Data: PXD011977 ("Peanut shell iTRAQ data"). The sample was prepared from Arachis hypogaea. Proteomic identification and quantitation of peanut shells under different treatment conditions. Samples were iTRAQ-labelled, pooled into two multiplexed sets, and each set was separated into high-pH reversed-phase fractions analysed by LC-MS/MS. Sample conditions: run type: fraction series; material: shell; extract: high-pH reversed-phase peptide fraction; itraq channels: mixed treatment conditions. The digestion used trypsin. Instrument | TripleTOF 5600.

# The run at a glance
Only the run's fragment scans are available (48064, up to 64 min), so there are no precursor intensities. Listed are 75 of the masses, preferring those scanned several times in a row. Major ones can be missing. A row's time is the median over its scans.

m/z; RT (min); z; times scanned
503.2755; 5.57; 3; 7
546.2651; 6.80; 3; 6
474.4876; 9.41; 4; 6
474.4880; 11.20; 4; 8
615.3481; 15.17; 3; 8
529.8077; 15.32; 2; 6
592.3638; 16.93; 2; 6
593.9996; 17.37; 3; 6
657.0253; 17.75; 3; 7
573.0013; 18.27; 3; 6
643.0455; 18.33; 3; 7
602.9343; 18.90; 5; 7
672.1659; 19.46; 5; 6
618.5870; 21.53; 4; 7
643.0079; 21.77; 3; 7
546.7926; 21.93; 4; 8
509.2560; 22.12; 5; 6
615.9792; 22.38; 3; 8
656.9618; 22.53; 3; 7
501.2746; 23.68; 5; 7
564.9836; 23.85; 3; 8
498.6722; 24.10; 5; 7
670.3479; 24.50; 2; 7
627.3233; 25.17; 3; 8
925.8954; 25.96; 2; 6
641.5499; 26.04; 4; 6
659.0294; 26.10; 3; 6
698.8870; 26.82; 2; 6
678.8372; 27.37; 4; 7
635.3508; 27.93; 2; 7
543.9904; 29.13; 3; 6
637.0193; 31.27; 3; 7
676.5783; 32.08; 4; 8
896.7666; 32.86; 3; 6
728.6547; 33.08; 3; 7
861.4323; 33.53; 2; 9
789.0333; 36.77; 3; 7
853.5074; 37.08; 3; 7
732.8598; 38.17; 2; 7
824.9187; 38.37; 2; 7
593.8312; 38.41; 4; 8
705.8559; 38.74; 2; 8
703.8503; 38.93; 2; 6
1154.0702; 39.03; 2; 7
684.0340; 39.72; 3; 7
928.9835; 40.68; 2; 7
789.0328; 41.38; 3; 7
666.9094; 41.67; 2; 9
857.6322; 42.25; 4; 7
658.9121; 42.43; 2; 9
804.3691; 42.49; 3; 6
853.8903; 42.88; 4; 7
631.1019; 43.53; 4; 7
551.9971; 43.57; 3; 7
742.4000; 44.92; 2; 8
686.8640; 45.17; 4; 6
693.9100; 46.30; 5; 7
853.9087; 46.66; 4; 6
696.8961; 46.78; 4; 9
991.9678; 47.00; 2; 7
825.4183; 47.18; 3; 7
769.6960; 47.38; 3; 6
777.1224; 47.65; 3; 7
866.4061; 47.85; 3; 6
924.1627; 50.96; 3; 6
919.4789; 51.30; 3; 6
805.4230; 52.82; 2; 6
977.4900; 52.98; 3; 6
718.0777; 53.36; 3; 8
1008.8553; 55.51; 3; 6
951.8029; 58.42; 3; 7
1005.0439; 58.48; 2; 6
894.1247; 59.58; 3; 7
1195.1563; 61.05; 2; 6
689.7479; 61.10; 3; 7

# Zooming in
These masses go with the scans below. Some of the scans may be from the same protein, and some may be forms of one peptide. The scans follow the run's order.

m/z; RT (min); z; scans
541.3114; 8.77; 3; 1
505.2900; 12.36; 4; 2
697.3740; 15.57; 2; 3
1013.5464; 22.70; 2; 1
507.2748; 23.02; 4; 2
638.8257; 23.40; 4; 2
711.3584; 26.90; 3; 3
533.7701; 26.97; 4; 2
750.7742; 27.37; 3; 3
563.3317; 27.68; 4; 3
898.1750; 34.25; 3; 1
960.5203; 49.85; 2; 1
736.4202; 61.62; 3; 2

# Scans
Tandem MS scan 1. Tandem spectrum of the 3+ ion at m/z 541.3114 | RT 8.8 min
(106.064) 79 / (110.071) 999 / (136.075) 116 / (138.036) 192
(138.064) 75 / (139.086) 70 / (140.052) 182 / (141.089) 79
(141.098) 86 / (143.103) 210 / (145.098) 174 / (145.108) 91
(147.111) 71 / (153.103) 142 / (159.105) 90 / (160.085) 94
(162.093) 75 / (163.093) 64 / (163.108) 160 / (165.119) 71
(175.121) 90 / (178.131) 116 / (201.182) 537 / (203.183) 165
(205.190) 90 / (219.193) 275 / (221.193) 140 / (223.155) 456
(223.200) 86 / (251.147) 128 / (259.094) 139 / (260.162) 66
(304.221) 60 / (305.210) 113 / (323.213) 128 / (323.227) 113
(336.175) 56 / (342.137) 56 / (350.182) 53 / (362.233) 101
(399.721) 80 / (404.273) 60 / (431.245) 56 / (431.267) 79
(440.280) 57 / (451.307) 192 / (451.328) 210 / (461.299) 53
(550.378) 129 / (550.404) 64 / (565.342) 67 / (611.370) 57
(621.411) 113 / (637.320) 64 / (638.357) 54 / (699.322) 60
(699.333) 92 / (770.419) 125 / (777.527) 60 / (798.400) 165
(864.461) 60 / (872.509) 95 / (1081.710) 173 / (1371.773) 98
Ranking:
* HITGVELGGHAVK[iTRAQ8plex] [fair]
From: Peptidase C1A papain C-terminal domain-containing protein (Ahy_A06g027243, A0A445CN03), if the peptide is right
Marked peaks:
(106.064) 79 n/a / (110.071) 999 imm H / (136.075) 116 n/a / (138.036) 192 n/a
(138.064) 75 n/a / (139.086) 70 n/a / (140.052) 182 n/a / (141.089) 79 n/a
(141.098) 86 n/a / (143.103) 210 n/a / (145.098) 174 n/a / (145.108) 91 n/a
(147.111) 71 n/a / (153.103) 142 n/a / (159.105) 90 n/a / (160.085) 94 n/a
(162.093) 75 n/a / (163.093) 64 n/a / (163.108) 160 n/a / (165.119) 71 n/a
(175.121) 90 n/a / (178.131) 116 n/a / (201.182) 537 n/a / (203.183) 165 n/a
(205.190) 90 n/a / (219.193) 275 n/a / (221.193) 140 n/a / (223.155) 456 a_2
(223.200) 86 n/a / (251.147) 128 b_2 / (259.094) 139 n/a / (260.162) 66 n/a
(304.221) 60 n/a / (305.210) 113 intact tag / (323.213) 128 n/a / (323.227) 113 n/a
(336.175) 56 n/a / (342.137) 56 n/a / (350.182) 53 n/a / (362.233) 101 n/a
(399.721) 80 n/a / (404.273) 60 n/a / (431.245) 56 n/a / (431.267) 79 n/a
(440.280) 57 n/a / (451.307) 192 y_1 / (451.328) 210 n/a / (461.299) 53 n/a
(550.378) 129 y_2 / (550.404) 64 n/a / (565.342) 67 n/a / (611.370) 57 n/a
(621.411) 113 y_3 / (637.320) 64 b_6 / (638.357) 54 n/a / (699.322) 60 n/a
(699.333) 92 n/a / (770.419) 125 n/a / (777.527) 60 n/a / (798.400) 165 n/a
(864.461) 60 n/a / (872.509) 95 y_6 / (1081.710) 173 n/a / (1371.773) 98 y_11

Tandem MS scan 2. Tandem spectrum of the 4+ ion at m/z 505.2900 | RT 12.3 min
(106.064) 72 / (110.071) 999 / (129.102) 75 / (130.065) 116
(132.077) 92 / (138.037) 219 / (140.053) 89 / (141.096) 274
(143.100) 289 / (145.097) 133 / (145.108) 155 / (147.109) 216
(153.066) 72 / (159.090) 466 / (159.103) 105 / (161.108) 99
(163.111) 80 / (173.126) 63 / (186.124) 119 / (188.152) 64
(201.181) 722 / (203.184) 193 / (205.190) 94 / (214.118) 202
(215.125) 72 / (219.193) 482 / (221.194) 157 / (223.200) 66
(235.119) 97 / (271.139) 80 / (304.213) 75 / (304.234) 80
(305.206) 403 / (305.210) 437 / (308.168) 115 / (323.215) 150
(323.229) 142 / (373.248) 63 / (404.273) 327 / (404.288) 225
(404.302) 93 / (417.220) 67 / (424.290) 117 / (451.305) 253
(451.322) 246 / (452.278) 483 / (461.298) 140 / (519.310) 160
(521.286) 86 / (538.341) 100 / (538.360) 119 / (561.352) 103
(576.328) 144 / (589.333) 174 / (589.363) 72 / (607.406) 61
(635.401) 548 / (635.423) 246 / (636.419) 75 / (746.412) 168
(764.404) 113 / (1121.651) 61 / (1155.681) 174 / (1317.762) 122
Ranking:
* [iTRAQ8plex]-ATAAGAFTRMEK[iTRAQ8plex]R [tentative]
From: Protein kinase domain-containing protein (Ahy_B05g078709, A0A444Z7T2), if the peptide is right
Marked peaks:
(106.064) 72 n/a / (110.071) 999 n/a / (129.102) 75 n/a / (130.065) 116 n/a
(132.077) 92 n/a / (138.037) 219 n/a / (140.053) 89 n/a / (141.096) 274 n/a
(143.100) 289 n/a / (145.097) 133 n/a / (145.108) 155 n/a / (147.109) 216 n/a
(153.066) 72 n/a / (159.090) 466 n/a / (159.103) 105 n/a / (161.108) 99 n/a
(163.111) 80 n/a / (173.126) 63 n/a / (186.124) 119 n/a / (188.152) 64 n/a
(201.181) 722 n/a / (203.184) 193 n/a / (205.190) 94 n/a / (214.118) 202 n/a
(215.125) 72 n/a / (219.193) 482 n/a / (221.194) 157 n/a / (223.200) 66 n/a
(235.119) 97 n/a / (271.139) 80 n/a / (304.213) 75 y_2++ / (304.234) 80 n/a
(305.206) 403 n/a / (305.210) 437 intact tag / (308.168) 115 n/a / (323.215) 150 n/a
(323.229) 142 n/a / (373.248) 63 n/a / (404.273) 327 n/a / (404.288) 225 n/a
(404.302) 93 n/a / (417.220) 67 n/a / (424.290) 117 n/a / (451.305) 253 n/a
(451.322) 246 n/a / (452.278) 483 n/a / (461.298) 140 n/a / (519.310) 160 n/a
(521.286) 86 n/a / (538.341) 100 n/a / (538.360) 119 n/a / (561.352) 103 n/a
(576.328) 144 b_9++ / (589.333) 174 n/a / (589.363) 72 n/a / (607.406) 61 n/a
(635.401) 548 n/a / (635.423) 246 n/a / (636.419) 75 n/a / (746.412) 168 n/a
(764.404) 113 n/a / (1121.651) 61 n/a / (1155.681) 174 n/a / (1317.762) 122 n/a

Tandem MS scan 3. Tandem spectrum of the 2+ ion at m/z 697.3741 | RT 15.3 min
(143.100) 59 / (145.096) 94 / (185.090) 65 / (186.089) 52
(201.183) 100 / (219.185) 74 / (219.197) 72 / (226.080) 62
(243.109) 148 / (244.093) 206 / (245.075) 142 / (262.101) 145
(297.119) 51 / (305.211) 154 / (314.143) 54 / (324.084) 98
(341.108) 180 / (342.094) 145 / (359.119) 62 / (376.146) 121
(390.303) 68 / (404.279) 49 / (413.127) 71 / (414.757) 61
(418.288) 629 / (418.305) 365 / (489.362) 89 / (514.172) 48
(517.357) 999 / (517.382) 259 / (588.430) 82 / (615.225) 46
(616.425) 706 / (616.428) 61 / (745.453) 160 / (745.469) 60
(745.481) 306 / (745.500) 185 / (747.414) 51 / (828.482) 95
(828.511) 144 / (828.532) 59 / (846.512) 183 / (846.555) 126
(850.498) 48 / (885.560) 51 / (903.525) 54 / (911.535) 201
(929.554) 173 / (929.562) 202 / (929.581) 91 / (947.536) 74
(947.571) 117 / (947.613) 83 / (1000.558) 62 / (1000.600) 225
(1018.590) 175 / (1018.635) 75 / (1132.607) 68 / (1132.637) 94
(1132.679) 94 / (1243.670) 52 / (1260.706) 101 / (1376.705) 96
Ranking:
* [iTRAQ8plex]-LVVETTANQD [firm]
From: Superoxide dismutase (Ahy_A10g048729, A0A445B5S3)
Marked peaks:
(143.100) 59 n/a / (145.096) 94 n/a / (185.090) 65 n/a / (186.089) 52 n/a
(201.183) 100 n/a / (219.185) 74 n/a / (219.197) 72 n/a / (226.080) 62 n/a
(243.109) 148 n/a / (244.093) 206 y_2-H2O / (245.075) 142 y_2-NH3 / (262.101) 145 y_2
(297.119) 51 n/a / (305.211) 154 intact tag / (314.143) 54 int(ANQ) / (324.084) 98 n/a
(341.108) 180 n/a / (342.094) 145 n/a / (359.119) 62 y_3-NH3 / (376.146) 121 y_3
(390.303) 68 a_1 / (404.279) 49 n/a / (413.127) 71 n/a / (414.757) 61 n/a
(418.288) 629 b_1 / (418.305) 365 n/a / (489.362) 89 a_2 / (514.172) 48 n/a
(517.357) 999 b_2 / (517.382) 259 n/a / (588.430) 82 a_3 / (615.225) 46 n/a
(616.425) 706 n/a / (616.428) 61 b_3 / (745.453) 160 n/a / (745.469) 60 n/a
(745.481) 306 b_4 / (745.500) 185 n/a / (747.414) 51 n/a / (828.482) 95 n/a
(828.511) 144 b_5-H2O / (828.532) 59 n/a / (846.512) 183 b_5 / (846.555) 126 n/a
(850.498) 48 n/a / (885.560) 51 n/a / (903.525) 54 n/a / (911.535) 201 n/a
(929.554) 173 n/a / (929.562) 202 b_6-H2O / (929.581) 91 n/a / (947.536) 74 n/a
(947.571) 117 b_6 / (947.613) 83 n/a / (1000.558) 62 n/a / (1000.600) 225 b_7-H2O
(1018.590) 175 b_7 / (1018.635) 75 n/a / (1132.607) 68 n/a / (1132.637) 94 b_8
(1132.679) 94 n/a / (1243.670) 52 b_9-NH3 / (1260.706) 101 b_9 / (1376.705) 96 n/a

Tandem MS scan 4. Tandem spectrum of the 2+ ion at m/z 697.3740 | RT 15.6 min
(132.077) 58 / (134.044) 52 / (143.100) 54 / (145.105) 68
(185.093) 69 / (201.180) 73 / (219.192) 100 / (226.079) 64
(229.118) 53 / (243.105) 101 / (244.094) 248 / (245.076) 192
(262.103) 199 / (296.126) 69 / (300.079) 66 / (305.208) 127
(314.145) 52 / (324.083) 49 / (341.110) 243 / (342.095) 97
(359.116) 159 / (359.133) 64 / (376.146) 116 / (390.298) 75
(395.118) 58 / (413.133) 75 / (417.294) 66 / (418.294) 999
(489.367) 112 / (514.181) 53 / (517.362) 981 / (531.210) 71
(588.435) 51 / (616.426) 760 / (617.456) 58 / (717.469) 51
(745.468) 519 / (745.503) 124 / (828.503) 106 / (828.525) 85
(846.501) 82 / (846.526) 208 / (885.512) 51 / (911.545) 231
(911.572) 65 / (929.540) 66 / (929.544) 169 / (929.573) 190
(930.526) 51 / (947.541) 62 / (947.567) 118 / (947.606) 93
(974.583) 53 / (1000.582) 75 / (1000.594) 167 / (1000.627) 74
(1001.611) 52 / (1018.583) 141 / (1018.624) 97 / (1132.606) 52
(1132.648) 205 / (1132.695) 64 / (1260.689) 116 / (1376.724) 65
The same precursor as scan 3 and at about the same time. Shared peaks include that scan's b_3, b_4, b_5, b_6, b_8, b_9, y_2 and y_3.
Ranking:
* [iTRAQ8plex]-LVVETTANQD [firm]
From: Superoxide dismutase (Ahy_A10g048729, A0A445B5S3)
Marked peaks:
(132.077) 58 n/a / (134.044) 52 y_1 / (143.100) 54 n/a / (145.105) 68 n/a
(185.093) 69 n/a / (201.180) 73 n/a / (219.192) 100 n/a / (226.079) 64 n/a
(229.118) 53 int(VE) / (243.105) 101 int(NQ) / (244.094) 248 y_2-H2O / (245.076) 192 y_2-NH3
(262.103) 199 y_2 / (296.126) 69 n/a / (300.079) 66 n/a / (305.208) 127 n/a
(314.145) 52 int(ANQ) / (324.083) 49 n/a / (341.110) 243 n/a / (342.095) 97 n/a
(359.116) 159 y_3-NH3 / (359.133) 64 n/a / (376.146) 116 y_3 / (390.298) 75 a_1
(395.118) 58 n/a / (413.133) 75 n/a / (417.294) 66 n/a / (418.294) 999 b_1
(489.367) 112 a_2 / (514.181) 53 n/a / (517.362) 981 b_2 / (531.210) 71 y_5-NH3
(588.435) 51 a_3 / (616.426) 760 b_3 / (617.456) 58 n/a / (717.469) 51 n/a
(745.468) 519 b_4 / (745.503) 124 n/a / (828.503) 106 b_5-H2O / (828.525) 85 n/a
(846.501) 82 n/a / (846.526) 208 b_5 / (885.512) 51 n/a / (911.545) 231 n/a
(911.572) 65 n/a / (929.540) 66 n/a / (929.544) 169 n/a / (929.573) 190 b_6-H2O
(930.526) 51 n/a / (947.541) 62 n/a / (947.567) 118 b_6 / (947.606) 93 n/a
(974.583) 53 n/a / (1000.582) 75 n/a / (1000.594) 167 b_7-H2O / (1000.627) 74 n/a
(1001.611) 52 n/a / (1018.583) 141 n/a / (1018.624) 97 b_7 / (1132.606) 52 n/a
(1132.648) 205 b_8 / (1132.695) 64 n/a / (1260.689) 116 b_9 / (1376.724) 65 n/a

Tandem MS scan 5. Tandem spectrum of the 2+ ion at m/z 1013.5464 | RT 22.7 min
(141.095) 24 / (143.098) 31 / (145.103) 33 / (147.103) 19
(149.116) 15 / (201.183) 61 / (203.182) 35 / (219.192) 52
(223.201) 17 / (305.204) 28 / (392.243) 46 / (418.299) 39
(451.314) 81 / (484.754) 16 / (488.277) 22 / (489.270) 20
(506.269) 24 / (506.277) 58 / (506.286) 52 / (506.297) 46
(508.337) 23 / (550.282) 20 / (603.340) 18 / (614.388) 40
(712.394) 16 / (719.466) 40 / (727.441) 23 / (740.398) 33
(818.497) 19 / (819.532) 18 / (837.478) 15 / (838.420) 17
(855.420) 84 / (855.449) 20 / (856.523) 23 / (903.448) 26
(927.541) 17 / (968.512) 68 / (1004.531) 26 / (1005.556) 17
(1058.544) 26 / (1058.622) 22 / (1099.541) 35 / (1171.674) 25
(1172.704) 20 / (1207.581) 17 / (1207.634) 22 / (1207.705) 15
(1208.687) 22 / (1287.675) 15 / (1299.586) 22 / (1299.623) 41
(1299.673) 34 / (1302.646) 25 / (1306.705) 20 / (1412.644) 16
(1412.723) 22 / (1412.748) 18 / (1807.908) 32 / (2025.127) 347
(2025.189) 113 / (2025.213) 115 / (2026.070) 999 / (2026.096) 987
Ranking:
* [iTRAQ8plex]-SNPHDIMAEIYK[iTRAQ8plex] [firm]
From: Peptidase C1A papain C-terminal domain-containing protein (Ahy_A06g027243, A0A445CN03)
Marked peaks:
(141.095) 24 n/a / (143.098) 31 n/a / (145.103) 33 n/a / (147.103) 19 n/a
(149.116) 15 n/a / (201.183) 61 n/a / (203.182) 35 n/a / (219.192) 52 n/a
(223.201) 17 n/a / (305.204) 28 n/a / (392.243) 46 b_1 / (418.299) 39 n/a
(451.314) 81 y_1 / (484.754) 16 b_6++ / (488.277) 22 b_2-H2O / (489.270) 20 b_2-NH3
(506.269) 24 n/a / (506.277) 58 n/a / (506.286) 52 b_2 / (506.297) 46 n/a
(508.337) 23 n/a / (550.282) 20 b_7++ / (603.340) 18 b_3 / (614.388) 40 y_2
(712.394) 16 y_9++ / (719.466) 40 n/a / (727.441) 23 n/a / (740.398) 33 b_4
(818.497) 19 n/a / (819.532) 18 n/a / (837.478) 15 n/a / (838.420) 17 n/a
(855.420) 84 b_5 / (855.449) 20 n/a / (856.523) 23 y_4 / (903.448) 26 n/a
(927.541) 17 y_5 / (968.512) 68 b_6 / (1004.531) 26 prec-H2O++ / (1005.556) 17 n/a
(1058.544) 26 n/a / (1058.622) 22 n/a / (1099.541) 35 b_7 / (1171.674) 25 y_7
(1172.704) 20 n/a / (1207.581) 17 n/a / (1207.634) 22 n/a / (1207.705) 15 n/a
(1208.687) 22 n/a / (1287.675) 15 n/a / (1299.586) 22 n/a / (1299.623) 41 b_9
(1299.673) 34 n/a / (1302.646) 25 n/a / (1306.705) 20 n/a / (1412.644) 16 n/a
(1412.723) 22 b_10 / (1412.748) 18 n/a / (1807.908) 32 n/a / (2025.127) 347 n/a
(2025.189) 113 n/a / (2025.213) 115 n/a / (2026.070) 999 n/a / (2026.096) 987 prec

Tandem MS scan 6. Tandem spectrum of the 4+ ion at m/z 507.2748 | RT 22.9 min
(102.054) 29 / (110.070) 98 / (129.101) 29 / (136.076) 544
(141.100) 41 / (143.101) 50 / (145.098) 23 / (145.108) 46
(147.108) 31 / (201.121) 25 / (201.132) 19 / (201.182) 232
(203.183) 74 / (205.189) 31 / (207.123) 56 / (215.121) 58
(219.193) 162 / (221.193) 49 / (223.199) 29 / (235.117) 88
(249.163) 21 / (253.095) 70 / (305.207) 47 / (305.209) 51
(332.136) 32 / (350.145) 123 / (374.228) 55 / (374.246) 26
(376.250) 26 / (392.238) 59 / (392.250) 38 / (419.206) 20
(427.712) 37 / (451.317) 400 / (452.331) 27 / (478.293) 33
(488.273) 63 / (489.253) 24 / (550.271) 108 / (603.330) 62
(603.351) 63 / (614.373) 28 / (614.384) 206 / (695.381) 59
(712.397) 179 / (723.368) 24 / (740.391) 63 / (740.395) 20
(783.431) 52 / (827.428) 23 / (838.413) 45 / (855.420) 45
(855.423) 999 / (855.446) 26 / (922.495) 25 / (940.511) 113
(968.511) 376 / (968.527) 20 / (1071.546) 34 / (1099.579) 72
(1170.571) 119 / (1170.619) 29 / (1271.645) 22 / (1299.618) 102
The same neutral mass as scan 5, in a different charge state and at about the same time. The peaks in common include that scan's b_3, b_4, b_5, b_6, b_7++, b_9, y_1 and y_2.
Ranking:
* [iTRAQ8plex]-SNPHDIMAEIYK[iTRAQ8plex] [firm]
From: Peptidase C1A papain C-terminal domain-containing protein (Ahy_A06g027243, A0A445CN03)
Marked peaks:
(102.054) 29 imm E / (110.070) 98 imm H / (129.101) 29 n/a / (136.076) 544 imm Y
(141.100) 41 n/a / (143.101) 50 n/a / (145.098) 23 n/a / (145.108) 46 n/a
(147.108) 31 n/a / (201.121) 25 n/a / (201.132) 19 n/a / (201.182) 232 n/a
(203.183) 74 n/a / (205.189) 31 n/a / (207.123) 56 int(PH-CO) / (215.121) 58 n/a
(219.193) 162 n/a / (221.193) 49 n/a / (223.199) 29 n/a / (235.117) 88 int(PH)
(249.163) 21 n/a / (253.095) 70 int(HD) / (305.207) 47 n/a / (305.209) 51 n/a
(332.136) 32 n/a / (350.145) 123 int(PHD) / (374.228) 55 n/a / (374.246) 26 n/a
(376.250) 26 n/a / (392.238) 59 n/a / (392.250) 38 b_1 / (419.206) 20 b_5-H2O++
(427.712) 37 n/a / (451.317) 400 y_1 / (452.331) 27 n/a / (478.293) 33 a_2
(488.273) 63 b_2-H2O / (489.253) 24 b_2-NH3 / (550.271) 108 b_7++ / (603.330) 62 n/a
(603.351) 63 b_3 / (614.373) 28 n/a / (614.384) 206 y_2 / (695.381) 59 n/a
(712.397) 179 a_4 / (723.368) 24 b_4-NH3 / (740.391) 63 n/a / (740.395) 20 b_4
(783.431) 52 n/a / (827.428) 23 a_5 / (838.413) 45 b_5-NH3 / (855.420) 45 n/a
(855.423) 999 b_5 / (855.446) 26 n/a / (922.495) 25 n/a / (940.511) 113 a_6
(968.511) 376 b_6 / (968.527) 20 n/a / (1071.546) 34 n/a / (1099.579) 72 n/a
(1170.571) 119 b_8 / (1170.619) 29 n/a / (1271.645) 22 n/a / (1299.618) 102 b_9

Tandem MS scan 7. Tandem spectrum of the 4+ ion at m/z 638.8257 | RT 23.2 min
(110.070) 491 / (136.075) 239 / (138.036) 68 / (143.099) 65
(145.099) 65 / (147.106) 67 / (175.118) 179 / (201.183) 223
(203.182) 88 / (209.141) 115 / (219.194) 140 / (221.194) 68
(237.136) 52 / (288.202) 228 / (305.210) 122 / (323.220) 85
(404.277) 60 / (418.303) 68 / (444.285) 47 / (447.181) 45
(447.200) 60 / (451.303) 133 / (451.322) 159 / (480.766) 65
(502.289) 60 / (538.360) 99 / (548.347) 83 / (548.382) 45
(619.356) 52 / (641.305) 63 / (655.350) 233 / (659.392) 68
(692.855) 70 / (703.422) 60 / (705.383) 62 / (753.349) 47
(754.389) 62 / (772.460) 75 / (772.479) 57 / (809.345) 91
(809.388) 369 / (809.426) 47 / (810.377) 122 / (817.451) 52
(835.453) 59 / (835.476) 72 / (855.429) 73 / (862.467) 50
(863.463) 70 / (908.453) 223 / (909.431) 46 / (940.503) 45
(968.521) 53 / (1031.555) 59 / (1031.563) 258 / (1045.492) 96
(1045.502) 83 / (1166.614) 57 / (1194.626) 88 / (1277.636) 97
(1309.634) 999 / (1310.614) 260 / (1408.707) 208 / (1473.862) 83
Ranking:
* [iTRAQ8plex]-RIEC[Carbamidomethyl]PAYDVVHVGN[Deamidated]GYEIR [good]
From: Heme-binding protein (Ahy_B03g066290, A0A445A3M9)
Marked peaks:
(110.070) 491 imm H / (136.075) 239 imm Y / (138.036) 68 n/a / (143.099) 65 n/a
(145.099) 65 n/a / (147.106) 67 n/a / (175.118) 179 y_1 / (201.183) 223 n/a
(203.182) 88 n/a / (209.141) 115 n/a / (219.194) 140 n/a / (221.194) 68 n/a
(237.136) 52 n/a / (288.202) 228 y_2 / (305.210) 122 intact tag / (323.220) 85 n/a
(404.277) 60 n/a / (418.303) 68 n/a / (444.285) 47 n/a / (447.181) 45 n/a
(447.200) 60 n/a / (451.303) 133 n/a / (451.322) 159 n/a / (480.766) 65 b_5++
(502.289) 60 n/a / (538.360) 99 n/a / (548.347) 83 n/a / (548.382) 45 n/a
(619.356) 52 n/a / (641.305) 63 n/a / (655.350) 233 n/a / (659.392) 68 n/a
(692.855) 70 n/a / (703.422) 60 n/a / (705.383) 62 n/a / (753.349) 47 n/a
(754.389) 62 b_10++ / (772.460) 75 n/a / (772.479) 57 n/a / (809.345) 91 n/a
(809.388) 369 y_7 / (809.426) 47 n/a / (810.377) 122 n/a / (817.451) 52 n/a
(835.453) 59 n/a / (835.476) 72 a_4 / (855.429) 73 n/a / (862.467) 50 n/a
(863.463) 70 b_4 / (908.453) 223 y_8 / (909.431) 46 n/a / (940.503) 45 n/a
(968.521) 53 n/a / (1031.555) 59 n/a / (1031.563) 258 b_6 / (1045.492) 96 n/a
(1045.502) 83 y_9 / (1166.614) 57 n/a / (1194.626) 88 b_7 / (1277.636) 97 n/a
(1309.634) 999 b_8 / (1310.614) 260 n/a / (1408.707) 208 b_9 / (1473.862) 83 n/a

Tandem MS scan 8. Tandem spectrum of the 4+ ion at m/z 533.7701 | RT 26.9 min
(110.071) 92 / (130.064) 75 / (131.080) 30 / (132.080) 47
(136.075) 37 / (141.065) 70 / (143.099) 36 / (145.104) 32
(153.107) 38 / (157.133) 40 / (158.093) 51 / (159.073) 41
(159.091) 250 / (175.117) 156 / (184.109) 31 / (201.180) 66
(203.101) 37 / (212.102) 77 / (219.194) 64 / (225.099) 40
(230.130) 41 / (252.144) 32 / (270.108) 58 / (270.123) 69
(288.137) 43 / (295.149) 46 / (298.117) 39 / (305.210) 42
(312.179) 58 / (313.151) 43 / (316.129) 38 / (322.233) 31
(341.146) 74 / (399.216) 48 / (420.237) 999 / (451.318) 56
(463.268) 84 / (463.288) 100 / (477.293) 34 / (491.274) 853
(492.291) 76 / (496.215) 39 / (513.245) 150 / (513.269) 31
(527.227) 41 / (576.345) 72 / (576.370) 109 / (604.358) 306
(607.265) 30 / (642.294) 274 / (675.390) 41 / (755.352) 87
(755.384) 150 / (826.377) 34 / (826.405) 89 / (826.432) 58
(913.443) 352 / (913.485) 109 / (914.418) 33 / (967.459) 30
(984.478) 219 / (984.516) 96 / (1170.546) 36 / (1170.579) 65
Ranking:
* [iTRAQ8plex]-DAIAGTEWASAIENSHR [firm]
From: Heme-binding protein (Ahy_B03g066290, A0A445A3M9)
Marked peaks:
(110.071) 92 imm H / (130.064) 75 n/a / (131.080) 30 n/a / (132.080) 47 n/a
(136.075) 37 n/a / (141.065) 70 n/a / (143.099) 36 n/a / (145.104) 32 n/a
(153.107) 38 n/a / (157.133) 40 n/a / (158.093) 51 y_1-NH3 / (159.073) 41 n/a
(159.091) 250 imm W / (175.117) 156 y_1 / (184.109) 31 n/a / (201.180) 66 n/a
(203.101) 37 n/a / (212.102) 77 n/a / (219.194) 64 n/a / (225.099) 40 int(SH)
(230.130) 41 n/a / (252.144) 32 n/a / (270.108) 58 n/a / (270.123) 69 n/a
(288.137) 43 n/a / (295.149) 46 y_2-NH3 / (298.117) 39 int(EW-H2O) / (305.210) 42 intact tag
(312.179) 58 y_2 / (313.151) 43 n/a / (316.129) 38 int(EW) / (322.233) 31 n/a
(341.146) 74 n/a / (399.216) 48 y_3 / (420.237) 999 b_1 / (451.318) 56 n/a
(463.268) 84 n/a / (463.288) 100 a_2 / (477.293) 34 n/a / (491.274) 853 b_2
(492.291) 76 n/a / (496.215) 39 y_4-NH3 / (513.245) 150 y_4 / (513.269) 31 n/a
(527.227) 41 n/a / (576.345) 72 n/a / (576.370) 109 a_3 / (604.358) 306 b_3
(607.265) 30 n/a / (642.294) 274 y_5 / (675.390) 41 b_4 / (755.352) 87 n/a
(755.384) 150 y_6 / (826.377) 34 n/a / (826.405) 89 y_7 / (826.432) 58 n/a
(913.443) 352 y_8 / (913.485) 109 n/a / (914.418) 33 n/a / (967.459) 30 y_9-NH3
(984.478) 219 y_9 / (984.516) 96 n/a / (1170.546) 36 n/a / (1170.579) 65 y_10

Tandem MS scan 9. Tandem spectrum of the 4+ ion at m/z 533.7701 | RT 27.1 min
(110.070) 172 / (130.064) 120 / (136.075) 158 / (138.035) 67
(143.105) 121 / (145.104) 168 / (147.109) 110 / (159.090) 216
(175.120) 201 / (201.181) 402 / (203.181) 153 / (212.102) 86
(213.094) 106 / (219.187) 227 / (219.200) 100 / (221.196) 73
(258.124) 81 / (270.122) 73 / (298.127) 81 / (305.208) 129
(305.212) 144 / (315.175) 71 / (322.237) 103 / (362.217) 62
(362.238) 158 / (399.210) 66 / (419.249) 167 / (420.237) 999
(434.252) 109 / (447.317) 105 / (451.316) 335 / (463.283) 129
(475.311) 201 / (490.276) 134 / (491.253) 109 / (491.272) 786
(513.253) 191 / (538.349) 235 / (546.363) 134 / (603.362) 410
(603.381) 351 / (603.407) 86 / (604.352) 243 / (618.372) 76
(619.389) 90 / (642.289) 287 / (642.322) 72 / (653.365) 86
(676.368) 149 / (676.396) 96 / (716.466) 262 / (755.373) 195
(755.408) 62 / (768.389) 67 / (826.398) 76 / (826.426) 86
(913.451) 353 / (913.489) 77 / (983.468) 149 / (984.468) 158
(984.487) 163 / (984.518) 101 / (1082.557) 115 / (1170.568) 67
Same precursor as scan 8 and at about the same time. Recurring here: that scan's y_1, y_3, y_4, y_5, y_6, y_8, y_9 and y_10.
Ranking:
* [iTRAQ8plex]-DAIAGTEWASAIENSHR [firm]
From: Heme-binding protein (Ahy_B03g066290, A0A445A3M9)
Marked peaks:
(110.070) 172 imm H / (130.064) 120 n/a / (136.075) 158 n/a / (138.035) 67 n/a
(143.105) 121 n/a / (145.104) 168 n/a / (147.109) 110 n/a / (159.090) 216 imm W
(175.120) 201 y_1 / (201.181) 402 n/a / (203.181) 153 n/a / (212.102) 86 n/a
(213.094) 106 n/a / (219.187) 227 n/a / (219.200) 100 n/a / (221.196) 73 n/a
(258.124) 81 n/a / (270.122) 73 n/a / (298.127) 81 n/a / (305.208) 129 n/a
(305.212) 144 intact tag / (315.175) 71 n/a / (322.237) 103 n/a / (362.217) 62 n/a
(362.238) 158 n/a / (399.210) 66 y_3 / (419.249) 167 n/a / (420.237) 999 b_1
(434.252) 109 n/a / (447.317) 105 n/a / (451.316) 335 n/a / (463.283) 129 a_2
(475.311) 201 n/a / (490.276) 134 n/a / (491.253) 109 n/a / (491.272) 786 b_2
(513.253) 191 y_4 / (538.349) 235 n/a / (546.363) 134 n/a / (603.362) 410 n/a
(603.381) 351 n/a / (603.407) 86 n/a / (604.352) 243 b_3 / (618.372) 76 n/a
(619.389) 90 n/a / (642.289) 287 y_5 / (642.322) 72 n/a / (653.365) 86 n/a
(676.368) 149 n/a / (676.396) 96 n/a / (716.466) 262 n/a / (755.373) 195 y_6
(755.408) 62 n/a / (768.389) 67 n/a / (826.398) 76 n/a / (826.426) 86 y_7
(913.451) 353 y_8 / (913.489) 77 n/a / (983.468) 149 n/a / (984.468) 158 n/a
(984.487) 163 y_9 / (984.518) 101 n/a / (1082.557) 115 n/a / (1170.568) 67 y_10

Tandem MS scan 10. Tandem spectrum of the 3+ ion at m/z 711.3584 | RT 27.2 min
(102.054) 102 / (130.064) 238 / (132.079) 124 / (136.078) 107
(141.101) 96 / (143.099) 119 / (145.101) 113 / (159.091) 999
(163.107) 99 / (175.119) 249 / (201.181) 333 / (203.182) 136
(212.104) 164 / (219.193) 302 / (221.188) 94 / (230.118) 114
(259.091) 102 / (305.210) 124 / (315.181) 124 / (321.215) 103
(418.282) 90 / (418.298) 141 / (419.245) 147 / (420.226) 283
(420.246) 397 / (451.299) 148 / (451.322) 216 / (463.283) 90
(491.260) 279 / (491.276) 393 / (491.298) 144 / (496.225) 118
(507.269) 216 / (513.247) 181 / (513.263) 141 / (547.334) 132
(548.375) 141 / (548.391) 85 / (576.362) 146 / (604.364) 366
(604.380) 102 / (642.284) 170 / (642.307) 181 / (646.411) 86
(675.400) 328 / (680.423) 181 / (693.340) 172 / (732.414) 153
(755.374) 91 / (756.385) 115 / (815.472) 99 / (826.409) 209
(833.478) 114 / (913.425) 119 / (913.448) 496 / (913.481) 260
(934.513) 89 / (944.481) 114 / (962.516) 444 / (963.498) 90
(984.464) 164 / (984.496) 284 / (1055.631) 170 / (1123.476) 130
Same neutral mass as scan 8, in a different charge state and at about the same time. The peaks in common include scan 8's b_4, y_1, y_4, y_5, y_6, y_7, y_8 and y_9.
Ranking:
* [iTRAQ8plex]-DAIAGTEWASAIENSHR [firm]
From: Heme-binding protein (Ahy_B03g066290, A0A445A3M9)
Marked peaks:
(102.054) 102 imm E / (130.064) 238 n/a / (132.079) 124 n/a / (136.078) 107 n/a
(141.101) 96 n/a / (143.099) 119 n/a / (145.101) 113 n/a / (159.091) 999 imm W
(163.107) 99 n/a / (175.119) 249 y_1 / (201.181) 333 n/a / (203.182) 136 n/a
(212.104) 164 n/a / (219.193) 302 n/a / (221.188) 94 n/a / (230.118) 114 n/a
(259.091) 102 n/a / (305.210) 124 n/a / (315.181) 124 n/a / (321.215) 103 n/a
(418.282) 90 n/a / (418.298) 141 n/a / (419.245) 147 n/a / (420.226) 283 n/a
(420.246) 397 b_1 / (451.299) 148 n/a / (451.322) 216 n/a / (463.283) 90 a_2
(491.260) 279 n/a / (491.276) 393 b_2 / (491.298) 144 n/a / (496.225) 118 y_4-NH3
(507.269) 216 n/a / (513.247) 181 y_4 / (513.263) 141 n/a / (547.334) 132 n/a
(548.375) 141 n/a / (548.391) 85 n/a / (576.362) 146 a_3 / (604.364) 366 b_3
(604.380) 102 n/a / (642.284) 170 y_5 / (642.307) 181 n/a / (646.411) 86 n/a
(675.400) 328 b_4 / (680.423) 181 n/a / (693.340) 172 n/a / (732.414) 153 b_5
(755.374) 91 y_6 / (756.385) 115 n/a / (815.472) 99 b_6-H2O / (826.409) 209 y_7
(833.478) 114 b_6 / (913.425) 119 n/a / (913.448) 496 y_8 / (913.481) 260 n/a
(934.513) 89 a_7 / (944.481) 114 b_7-H2O / (962.516) 444 b_7 / (963.498) 90 n/a
(984.464) 164 n/a / (984.496) 284 y_9 / (1055.631) 170 n/a / (1123.476) 130 n/a

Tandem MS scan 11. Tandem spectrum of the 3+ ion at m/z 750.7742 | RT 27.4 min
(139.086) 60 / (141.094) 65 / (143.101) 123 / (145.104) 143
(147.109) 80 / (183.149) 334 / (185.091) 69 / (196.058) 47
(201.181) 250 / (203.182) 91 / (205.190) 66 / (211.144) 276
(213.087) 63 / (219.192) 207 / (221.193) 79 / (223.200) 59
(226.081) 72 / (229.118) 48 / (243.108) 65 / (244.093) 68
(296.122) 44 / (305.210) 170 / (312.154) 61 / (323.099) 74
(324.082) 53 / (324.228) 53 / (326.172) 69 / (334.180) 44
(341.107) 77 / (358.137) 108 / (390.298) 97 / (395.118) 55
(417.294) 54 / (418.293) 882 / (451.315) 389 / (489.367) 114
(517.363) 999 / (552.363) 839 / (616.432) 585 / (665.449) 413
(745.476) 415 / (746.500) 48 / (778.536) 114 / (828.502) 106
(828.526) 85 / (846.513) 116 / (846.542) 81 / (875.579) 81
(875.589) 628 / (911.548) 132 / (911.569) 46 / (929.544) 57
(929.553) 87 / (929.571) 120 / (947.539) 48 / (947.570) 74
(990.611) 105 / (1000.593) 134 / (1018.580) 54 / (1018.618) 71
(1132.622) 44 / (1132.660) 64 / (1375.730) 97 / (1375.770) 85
Compared with scan 3, the neutral mass is about 856.57 Da heavier. The peaks in common include that scan's b_1, b_2, b_3, b_4, b_5, b_6 and b_8.
Ranking:
* [iTRAQ8plex]-LVVETTANQDPLITK[iTRAQ8plex] [firm]
From: Superoxide dismutase (Ahy_A10g048729, A0A445B5S3)
Marked peaks:
(139.086) 60 n/a / (141.094) 65 n/a / (143.101) 123 n/a / (145.104) 143 n/a
(147.109) 80 n/a / (183.149) 334 int(PL-CO) / (185.091) 69 int(DP-CO) / (196.058) 47 n/a
(201.181) 250 n/a / (203.182) 91 n/a / (205.190) 66 n/a / (211.144) 276 int(PL)
(213.087) 63 int(DP) / (219.192) 207 n/a / (221.193) 79 n/a / (223.200) 59 n/a
(226.081) 72 n/a / (229.118) 48 int(VE) / (243.108) 65 int(NQ) / (244.093) 68 int(QD)
(296.122) 44 n/a / (305.210) 170 intact tag / (312.154) 61 n/a / (323.099) 74 n/a
(324.082) 53 n/a / (324.228) 53 y_3-H2O++ / (326.172) 69 int(DPL) / (334.180) 44 n/a
(341.107) 77 n/a / (358.137) 108 int(NQD) / (390.298) 97 a_1 / (395.118) 55 n/a
(417.294) 54 n/a / (418.293) 882 b_1 / (451.315) 389 y_1 / (489.367) 114 a_2
(517.363) 999 b_2 / (552.363) 839 y_2 / (616.432) 585 b_3 / (665.449) 413 y_3
(745.476) 415 b_4 / (746.500) 48 n/a / (778.536) 114 y_4 / (828.502) 106 b_5-H2O
(828.526) 85 n/a / (846.513) 116 b_5 / (846.542) 81 n/a / (875.579) 81 n/a
(875.589) 628 y_5 / (911.548) 132 n/a / (911.569) 46 n/a / (929.544) 57 n/a
(929.553) 87 b_6-H2O / (929.571) 120 n/a / (947.539) 48 n/a / (947.570) 74 b_6
(990.611) 105 y_6 / (1000.593) 134 b_7-H2O / (1018.580) 54 n/a / (1018.618) 71 b_7
(1132.622) 44 n/a / (1132.660) 64 b_8 / (1375.730) 97 b_10 / (1375.770) 85 n/a

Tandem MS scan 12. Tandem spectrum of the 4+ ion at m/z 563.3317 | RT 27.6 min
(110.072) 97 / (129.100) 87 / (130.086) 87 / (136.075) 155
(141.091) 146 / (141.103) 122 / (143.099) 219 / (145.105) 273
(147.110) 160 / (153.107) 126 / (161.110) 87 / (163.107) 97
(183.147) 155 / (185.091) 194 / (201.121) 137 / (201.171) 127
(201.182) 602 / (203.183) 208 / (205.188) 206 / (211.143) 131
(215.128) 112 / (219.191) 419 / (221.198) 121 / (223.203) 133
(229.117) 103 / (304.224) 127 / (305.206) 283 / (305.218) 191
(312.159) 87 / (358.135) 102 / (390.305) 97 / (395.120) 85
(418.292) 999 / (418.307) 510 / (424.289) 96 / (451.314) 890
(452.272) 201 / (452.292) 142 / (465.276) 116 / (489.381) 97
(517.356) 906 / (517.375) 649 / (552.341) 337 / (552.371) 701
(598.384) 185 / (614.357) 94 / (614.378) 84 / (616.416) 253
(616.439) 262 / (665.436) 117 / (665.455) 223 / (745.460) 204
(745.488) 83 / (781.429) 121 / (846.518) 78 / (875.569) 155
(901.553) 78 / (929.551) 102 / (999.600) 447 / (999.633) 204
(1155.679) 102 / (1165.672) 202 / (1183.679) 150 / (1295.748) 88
The same neutral mass as scan 11, in a different charge state and at about the same time. Shared peaks include that scan's b_1, b_2, b_3, b_4, b_5, y_1, y_2 and y_3.
Ranking:
* [iTRAQ8plex]-LVVETTANQDPLITK[iTRAQ8plex] [firm]
From: Superoxide dismutase (Ahy_A10g048729, A0A445B5S3)
Marked peaks:
(110.072) 97 n/a / (129.100) 87 n/a / (130.086) 87 n/a / (136.075) 155 n/a
(141.091) 146 n/a / (141.103) 122 n/a / (143.099) 219 n/a / (145.105) 273 n/a
(147.110) 160 n/a / (153.107) 126 n/a / (161.110) 87 n/a / (163.107) 97 n/a
(183.147) 155 n/a / (185.091) 194 n/a / (201.121) 137 n/a / (201.171) 127 n/a
(201.182) 602 n/a / (203.183) 208 n/a / (205.188) 206 n/a / (211.143) 131 n/a
(215.128) 112 n/a / (219.191) 419 n/a / (221.198) 121 n/a / (223.203) 133 n/a
(229.117) 103 n/a / (304.224) 127 n/a / (305.206) 283 n/a / (305.218) 191 n/a
(312.159) 87 n/a / (358.135) 102 int(NQD) / (390.305) 97 a_1 / (395.120) 85 n/a
(418.292) 999 b_1 / (418.307) 510 n/a / (424.289) 96 n/a / (451.314) 890 y_1
(452.272) 201 n/a / (452.292) 142 n/a / (465.276) 116 n/a / (489.381) 97 n/a
(517.356) 906 b_2 / (517.375) 649 n/a / (552.341) 337 n/a / (552.371) 701 y_2
(598.384) 185 n/a / (614.357) 94 n/a / (614.378) 84 n/a / (616.416) 253 n/a
(616.439) 262 b_3 / (665.436) 117 n/a / (665.455) 223 y_3 / (745.460) 204 n/a
(745.488) 83 b_4 / (781.429) 121 n/a / (846.518) 78 b_5 / (875.569) 155 n/a
(901.553) 78 n/a / (929.551) 102 b_6-H2O / (999.600) 447 n/a / (999.633) 204 n/a
(1155.679) 102 n/a / (1165.672) 202 n/a / (1183.679) 150 n/a / (1295.748) 88 n/a

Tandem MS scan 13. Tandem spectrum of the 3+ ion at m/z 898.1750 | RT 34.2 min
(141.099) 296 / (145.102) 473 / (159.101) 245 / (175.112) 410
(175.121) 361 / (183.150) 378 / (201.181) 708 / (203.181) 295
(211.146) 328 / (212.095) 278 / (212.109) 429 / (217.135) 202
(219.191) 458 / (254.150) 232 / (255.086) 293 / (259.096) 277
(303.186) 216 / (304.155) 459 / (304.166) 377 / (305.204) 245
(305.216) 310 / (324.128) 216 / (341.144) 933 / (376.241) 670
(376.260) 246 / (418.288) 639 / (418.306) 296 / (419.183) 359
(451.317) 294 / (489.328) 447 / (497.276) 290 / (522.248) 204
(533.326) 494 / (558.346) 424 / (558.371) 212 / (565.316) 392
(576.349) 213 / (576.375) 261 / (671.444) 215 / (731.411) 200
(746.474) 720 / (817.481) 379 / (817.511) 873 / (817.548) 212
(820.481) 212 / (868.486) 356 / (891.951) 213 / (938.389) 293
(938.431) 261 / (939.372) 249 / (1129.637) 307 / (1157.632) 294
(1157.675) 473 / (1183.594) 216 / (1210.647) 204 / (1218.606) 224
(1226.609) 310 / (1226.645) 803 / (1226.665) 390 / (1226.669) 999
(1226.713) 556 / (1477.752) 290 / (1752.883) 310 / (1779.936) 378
Ranking:
* [iTRAQ8plex]-AISIGAPNEPIVPFNHTTILAGR [good]
From: Enoyl reductase (ER) domain-containing protein (Ahy_B03g068011, A0A445A8Q3)
Marked peaks:
(141.099) 296 n/a / (145.102) 473 n/a / (159.101) 245 n/a / (175.112) 410 n/a
(175.121) 361 y_1 / (183.150) 378 n/a / (201.181) 708 n/a / (203.181) 295 n/a
(211.146) 328 n/a / (212.095) 278 n/a / (212.109) 429 n/a / (217.135) 202 n/a
(219.191) 458 n/a / (254.150) 232 n/a / (255.086) 293 n/a / (259.096) 277 n/a
(303.186) 216 n/a / (304.155) 459 n/a / (304.166) 377 n/a / (305.204) 245 n/a
(305.216) 310 intact tag / (324.128) 216 n/a / (341.144) 933 n/a / (376.241) 670 n/a
(376.260) 246 n/a / (418.288) 639 n/a / (418.306) 296 n/a / (419.183) 359 n/a
(451.317) 294 n/a / (489.328) 447 b_2 / (497.276) 290 n/a / (522.248) 204 n/a
(533.326) 494 n/a / (558.346) 424 b_3-H2O / (558.371) 212 n/a / (565.316) 392 y_10++
(576.349) 213 n/a / (576.375) 261 b_3 / (671.444) 215 b_4-H2O / (731.411) 200 n/a
(746.474) 720 b_5 / (817.481) 379 n/a / (817.511) 873 b_6 / (817.548) 212 n/a
(820.481) 212 n/a / (868.486) 356 y_8 / (891.951) 213 n/a / (938.389) 293 n/a
(938.431) 261 n/a / (939.372) 249 n/a / (1129.637) 307 n/a / (1157.632) 294 b_9
(1157.675) 473 n/a / (1183.594) 216 n/a / (1210.647) 204 n/a / (1218.606) 224 n/a
(1226.609) 310 n/a / (1226.645) 803 n/a / (1226.665) 390 y_11 / (1226.669) 999 n/a
(1226.713) 556 n/a / (1477.752) 290 n/a / (1752.883) 310 n/a / (1779.936) 378 n/a

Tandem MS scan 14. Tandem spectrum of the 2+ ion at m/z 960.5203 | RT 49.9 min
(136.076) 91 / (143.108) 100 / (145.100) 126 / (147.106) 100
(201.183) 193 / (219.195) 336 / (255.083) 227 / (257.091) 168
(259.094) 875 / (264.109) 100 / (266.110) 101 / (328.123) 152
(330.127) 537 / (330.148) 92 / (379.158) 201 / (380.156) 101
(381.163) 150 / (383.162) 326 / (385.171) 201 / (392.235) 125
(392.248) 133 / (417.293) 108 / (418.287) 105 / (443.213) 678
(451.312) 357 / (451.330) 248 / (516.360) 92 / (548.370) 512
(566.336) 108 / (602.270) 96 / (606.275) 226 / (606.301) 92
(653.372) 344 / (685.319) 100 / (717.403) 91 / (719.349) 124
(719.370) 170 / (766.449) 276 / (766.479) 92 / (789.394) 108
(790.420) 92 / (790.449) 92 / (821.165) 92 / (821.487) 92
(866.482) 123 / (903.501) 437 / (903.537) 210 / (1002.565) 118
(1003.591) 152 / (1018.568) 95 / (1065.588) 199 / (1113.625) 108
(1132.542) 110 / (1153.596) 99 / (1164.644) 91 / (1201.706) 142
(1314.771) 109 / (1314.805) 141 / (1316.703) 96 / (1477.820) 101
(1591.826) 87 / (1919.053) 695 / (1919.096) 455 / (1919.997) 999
Ranking: not identified

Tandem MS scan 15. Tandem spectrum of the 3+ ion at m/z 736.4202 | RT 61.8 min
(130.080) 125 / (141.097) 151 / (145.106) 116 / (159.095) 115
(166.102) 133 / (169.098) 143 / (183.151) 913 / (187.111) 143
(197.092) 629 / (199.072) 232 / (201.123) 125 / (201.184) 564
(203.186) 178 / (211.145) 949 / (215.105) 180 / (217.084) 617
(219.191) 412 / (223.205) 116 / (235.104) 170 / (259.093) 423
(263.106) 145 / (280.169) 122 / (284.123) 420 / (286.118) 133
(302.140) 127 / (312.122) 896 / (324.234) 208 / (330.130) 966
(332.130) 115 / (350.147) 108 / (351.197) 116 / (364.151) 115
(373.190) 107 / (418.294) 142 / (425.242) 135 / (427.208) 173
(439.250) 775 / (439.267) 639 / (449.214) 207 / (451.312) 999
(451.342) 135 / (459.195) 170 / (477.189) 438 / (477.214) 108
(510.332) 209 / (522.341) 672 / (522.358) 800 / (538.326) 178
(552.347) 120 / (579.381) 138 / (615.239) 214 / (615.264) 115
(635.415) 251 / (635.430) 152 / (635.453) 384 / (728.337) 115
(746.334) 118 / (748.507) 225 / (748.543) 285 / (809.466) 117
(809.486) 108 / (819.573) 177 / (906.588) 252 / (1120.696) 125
Ranking:
* [Acetyl]-ATDFSSIPLIDVSALLAK[iTRAQ8plex] [firm]
From: Fe2OG dioxygenase domain-containing protein (Ahy_A01g003605, A0A445ETD0)
Marked peaks:
(130.080) 125 n/a / (141.097) 151 n/a / (145.106) 116 n/a / (159.095) 115 n/a
(166.102) 133 n/a / (169.098) 143 n/a / (183.151) 913 n/a / (187.111) 143 a_2
(197.092) 629 b_2-H2O / (199.072) 232 n/a / (201.123) 125 n/a / (201.184) 564 n/a
(203.186) 178 n/a / (211.145) 949 n/a / (215.105) 180 b_2 / (217.084) 617 n/a
(219.191) 412 n/a / (223.205) 116 n/a / (235.104) 170 n/a / (259.093) 423 n/a
(263.106) 145 n/a / (280.169) 122 n/a / (284.123) 420 n/a / (286.118) 133 n/a
(302.140) 127 a_3 / (312.122) 896 b_3-H2O / (324.234) 208 n/a / (330.130) 966 b_3
(332.130) 115 n/a / (350.147) 108 n/a / (351.197) 116 n/a / (364.151) 115 int(TDF)
(373.190) 107 n/a / (418.294) 142 n/a / (425.242) 135 n/a / (427.208) 173 n/a
(439.250) 775 n/a / (439.267) 639 n/a / (449.214) 207 n/a / (451.312) 999 y_1
(451.342) 135 n/a / (459.195) 170 b_4-H2O / (477.189) 438 b_4 / (477.214) 108 n/a
(510.332) 209 n/a / (522.341) 672 n/a / (522.358) 800 y_2 / (538.326) 178 int(PLIDV)
(552.347) 120 n/a / (579.381) 138 n/a / (615.239) 214 n/a / (615.264) 115 n/a
(635.415) 251 n/a / (635.430) 152 y_3 / (635.453) 384 n/a / (728.337) 115 n/a
(746.334) 118 b_7-H2O / (748.507) 225 n/a / (748.543) 285 n/a / (809.466) 117 n/a
(809.486) 108 n/a / (819.573) 177 y_5 / (906.588) 252 y_6 / (1120.696) 125 y_8

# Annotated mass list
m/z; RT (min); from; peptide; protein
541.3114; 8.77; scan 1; HITGVELGGHAVK[iTRAQ8plex] (uncertain); Peptidase C1A papain C-terminal domain-containing protein (A0A445CN03), if the peptide is right
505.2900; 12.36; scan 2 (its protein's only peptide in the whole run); [iTRAQ8plex]-ATAAGAFTRMEK[iTRAQ8plex]R (uncertain); Protein kinase domain-containing protein (A0A444Z7T2), if the peptide is right (rests on one peptide)
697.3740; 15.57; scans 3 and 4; [iTRAQ8plex]-LVVETTANQD; Superoxide dismutase (A0A445B5S3)
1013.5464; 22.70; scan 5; [iTRAQ8plex]-SNPHDIMAEIYK[iTRAQ8plex]; Peptidase C1A papain C-terminal domain-containing protein (A0A445CN03)
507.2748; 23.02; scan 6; [iTRAQ8plex]-SNPHDIMAEIYK[iTRAQ8plex]; Peptidase C1A papain C-terminal domain-containing protein (A0A445CN03)
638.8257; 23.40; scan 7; [iTRAQ8plex]-RIEC[Carbamidomethyl]PAYDVVHVGN[Deamidated]GYEIR; Heme-binding protein (A0A445A3M9)
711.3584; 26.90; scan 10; [iTRAQ8plex]-DAIAGTEWASAIENSHR; Heme-binding protein (A0A445A3M9)
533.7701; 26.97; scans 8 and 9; [iTRAQ8plex]-DAIAGTEWASAIENSHR; Heme-binding protein (A0A445A3M9)
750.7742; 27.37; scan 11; [iTRAQ8plex]-LVVETTANQDPLITK[iTRAQ8plex]; Superoxide dismutase (A0A445B5S3)
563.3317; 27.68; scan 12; [iTRAQ8plex]-LVVETTANQDPLITK[iTRAQ8plex]; Superoxide dismutase (A0A445B5S3)
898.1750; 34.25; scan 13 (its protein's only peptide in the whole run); [iTRAQ8plex]-AISIGAPNEPIVPFNHTTILAGR; Enoyl reductase (ER) domain-containing protein (A0A445A8Q3) (rests on one peptide)
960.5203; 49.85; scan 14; unassigned; -
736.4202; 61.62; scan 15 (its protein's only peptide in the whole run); [Acetyl]-ATDFSSIPLIDVSALLAK[iTRAQ8plex]; Fe2OG dioxygenase domain-containing protein (A0A445ETD0) (rests on one peptide)

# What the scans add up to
- Scans 3, 4, 11 and 12: 2 peptides of Superoxide dismutase (Ahy_A10g048729, A0A445B5S3). These scans cover residues 173-187 of its 237 residues.
- Scans 7, 8, 9 and 10: 2 peptides of Heme-binding protein (Ahy_B03g066290, A0A445A3M9). These scans cover residues 44-62 and 180-196 of its 234 residues.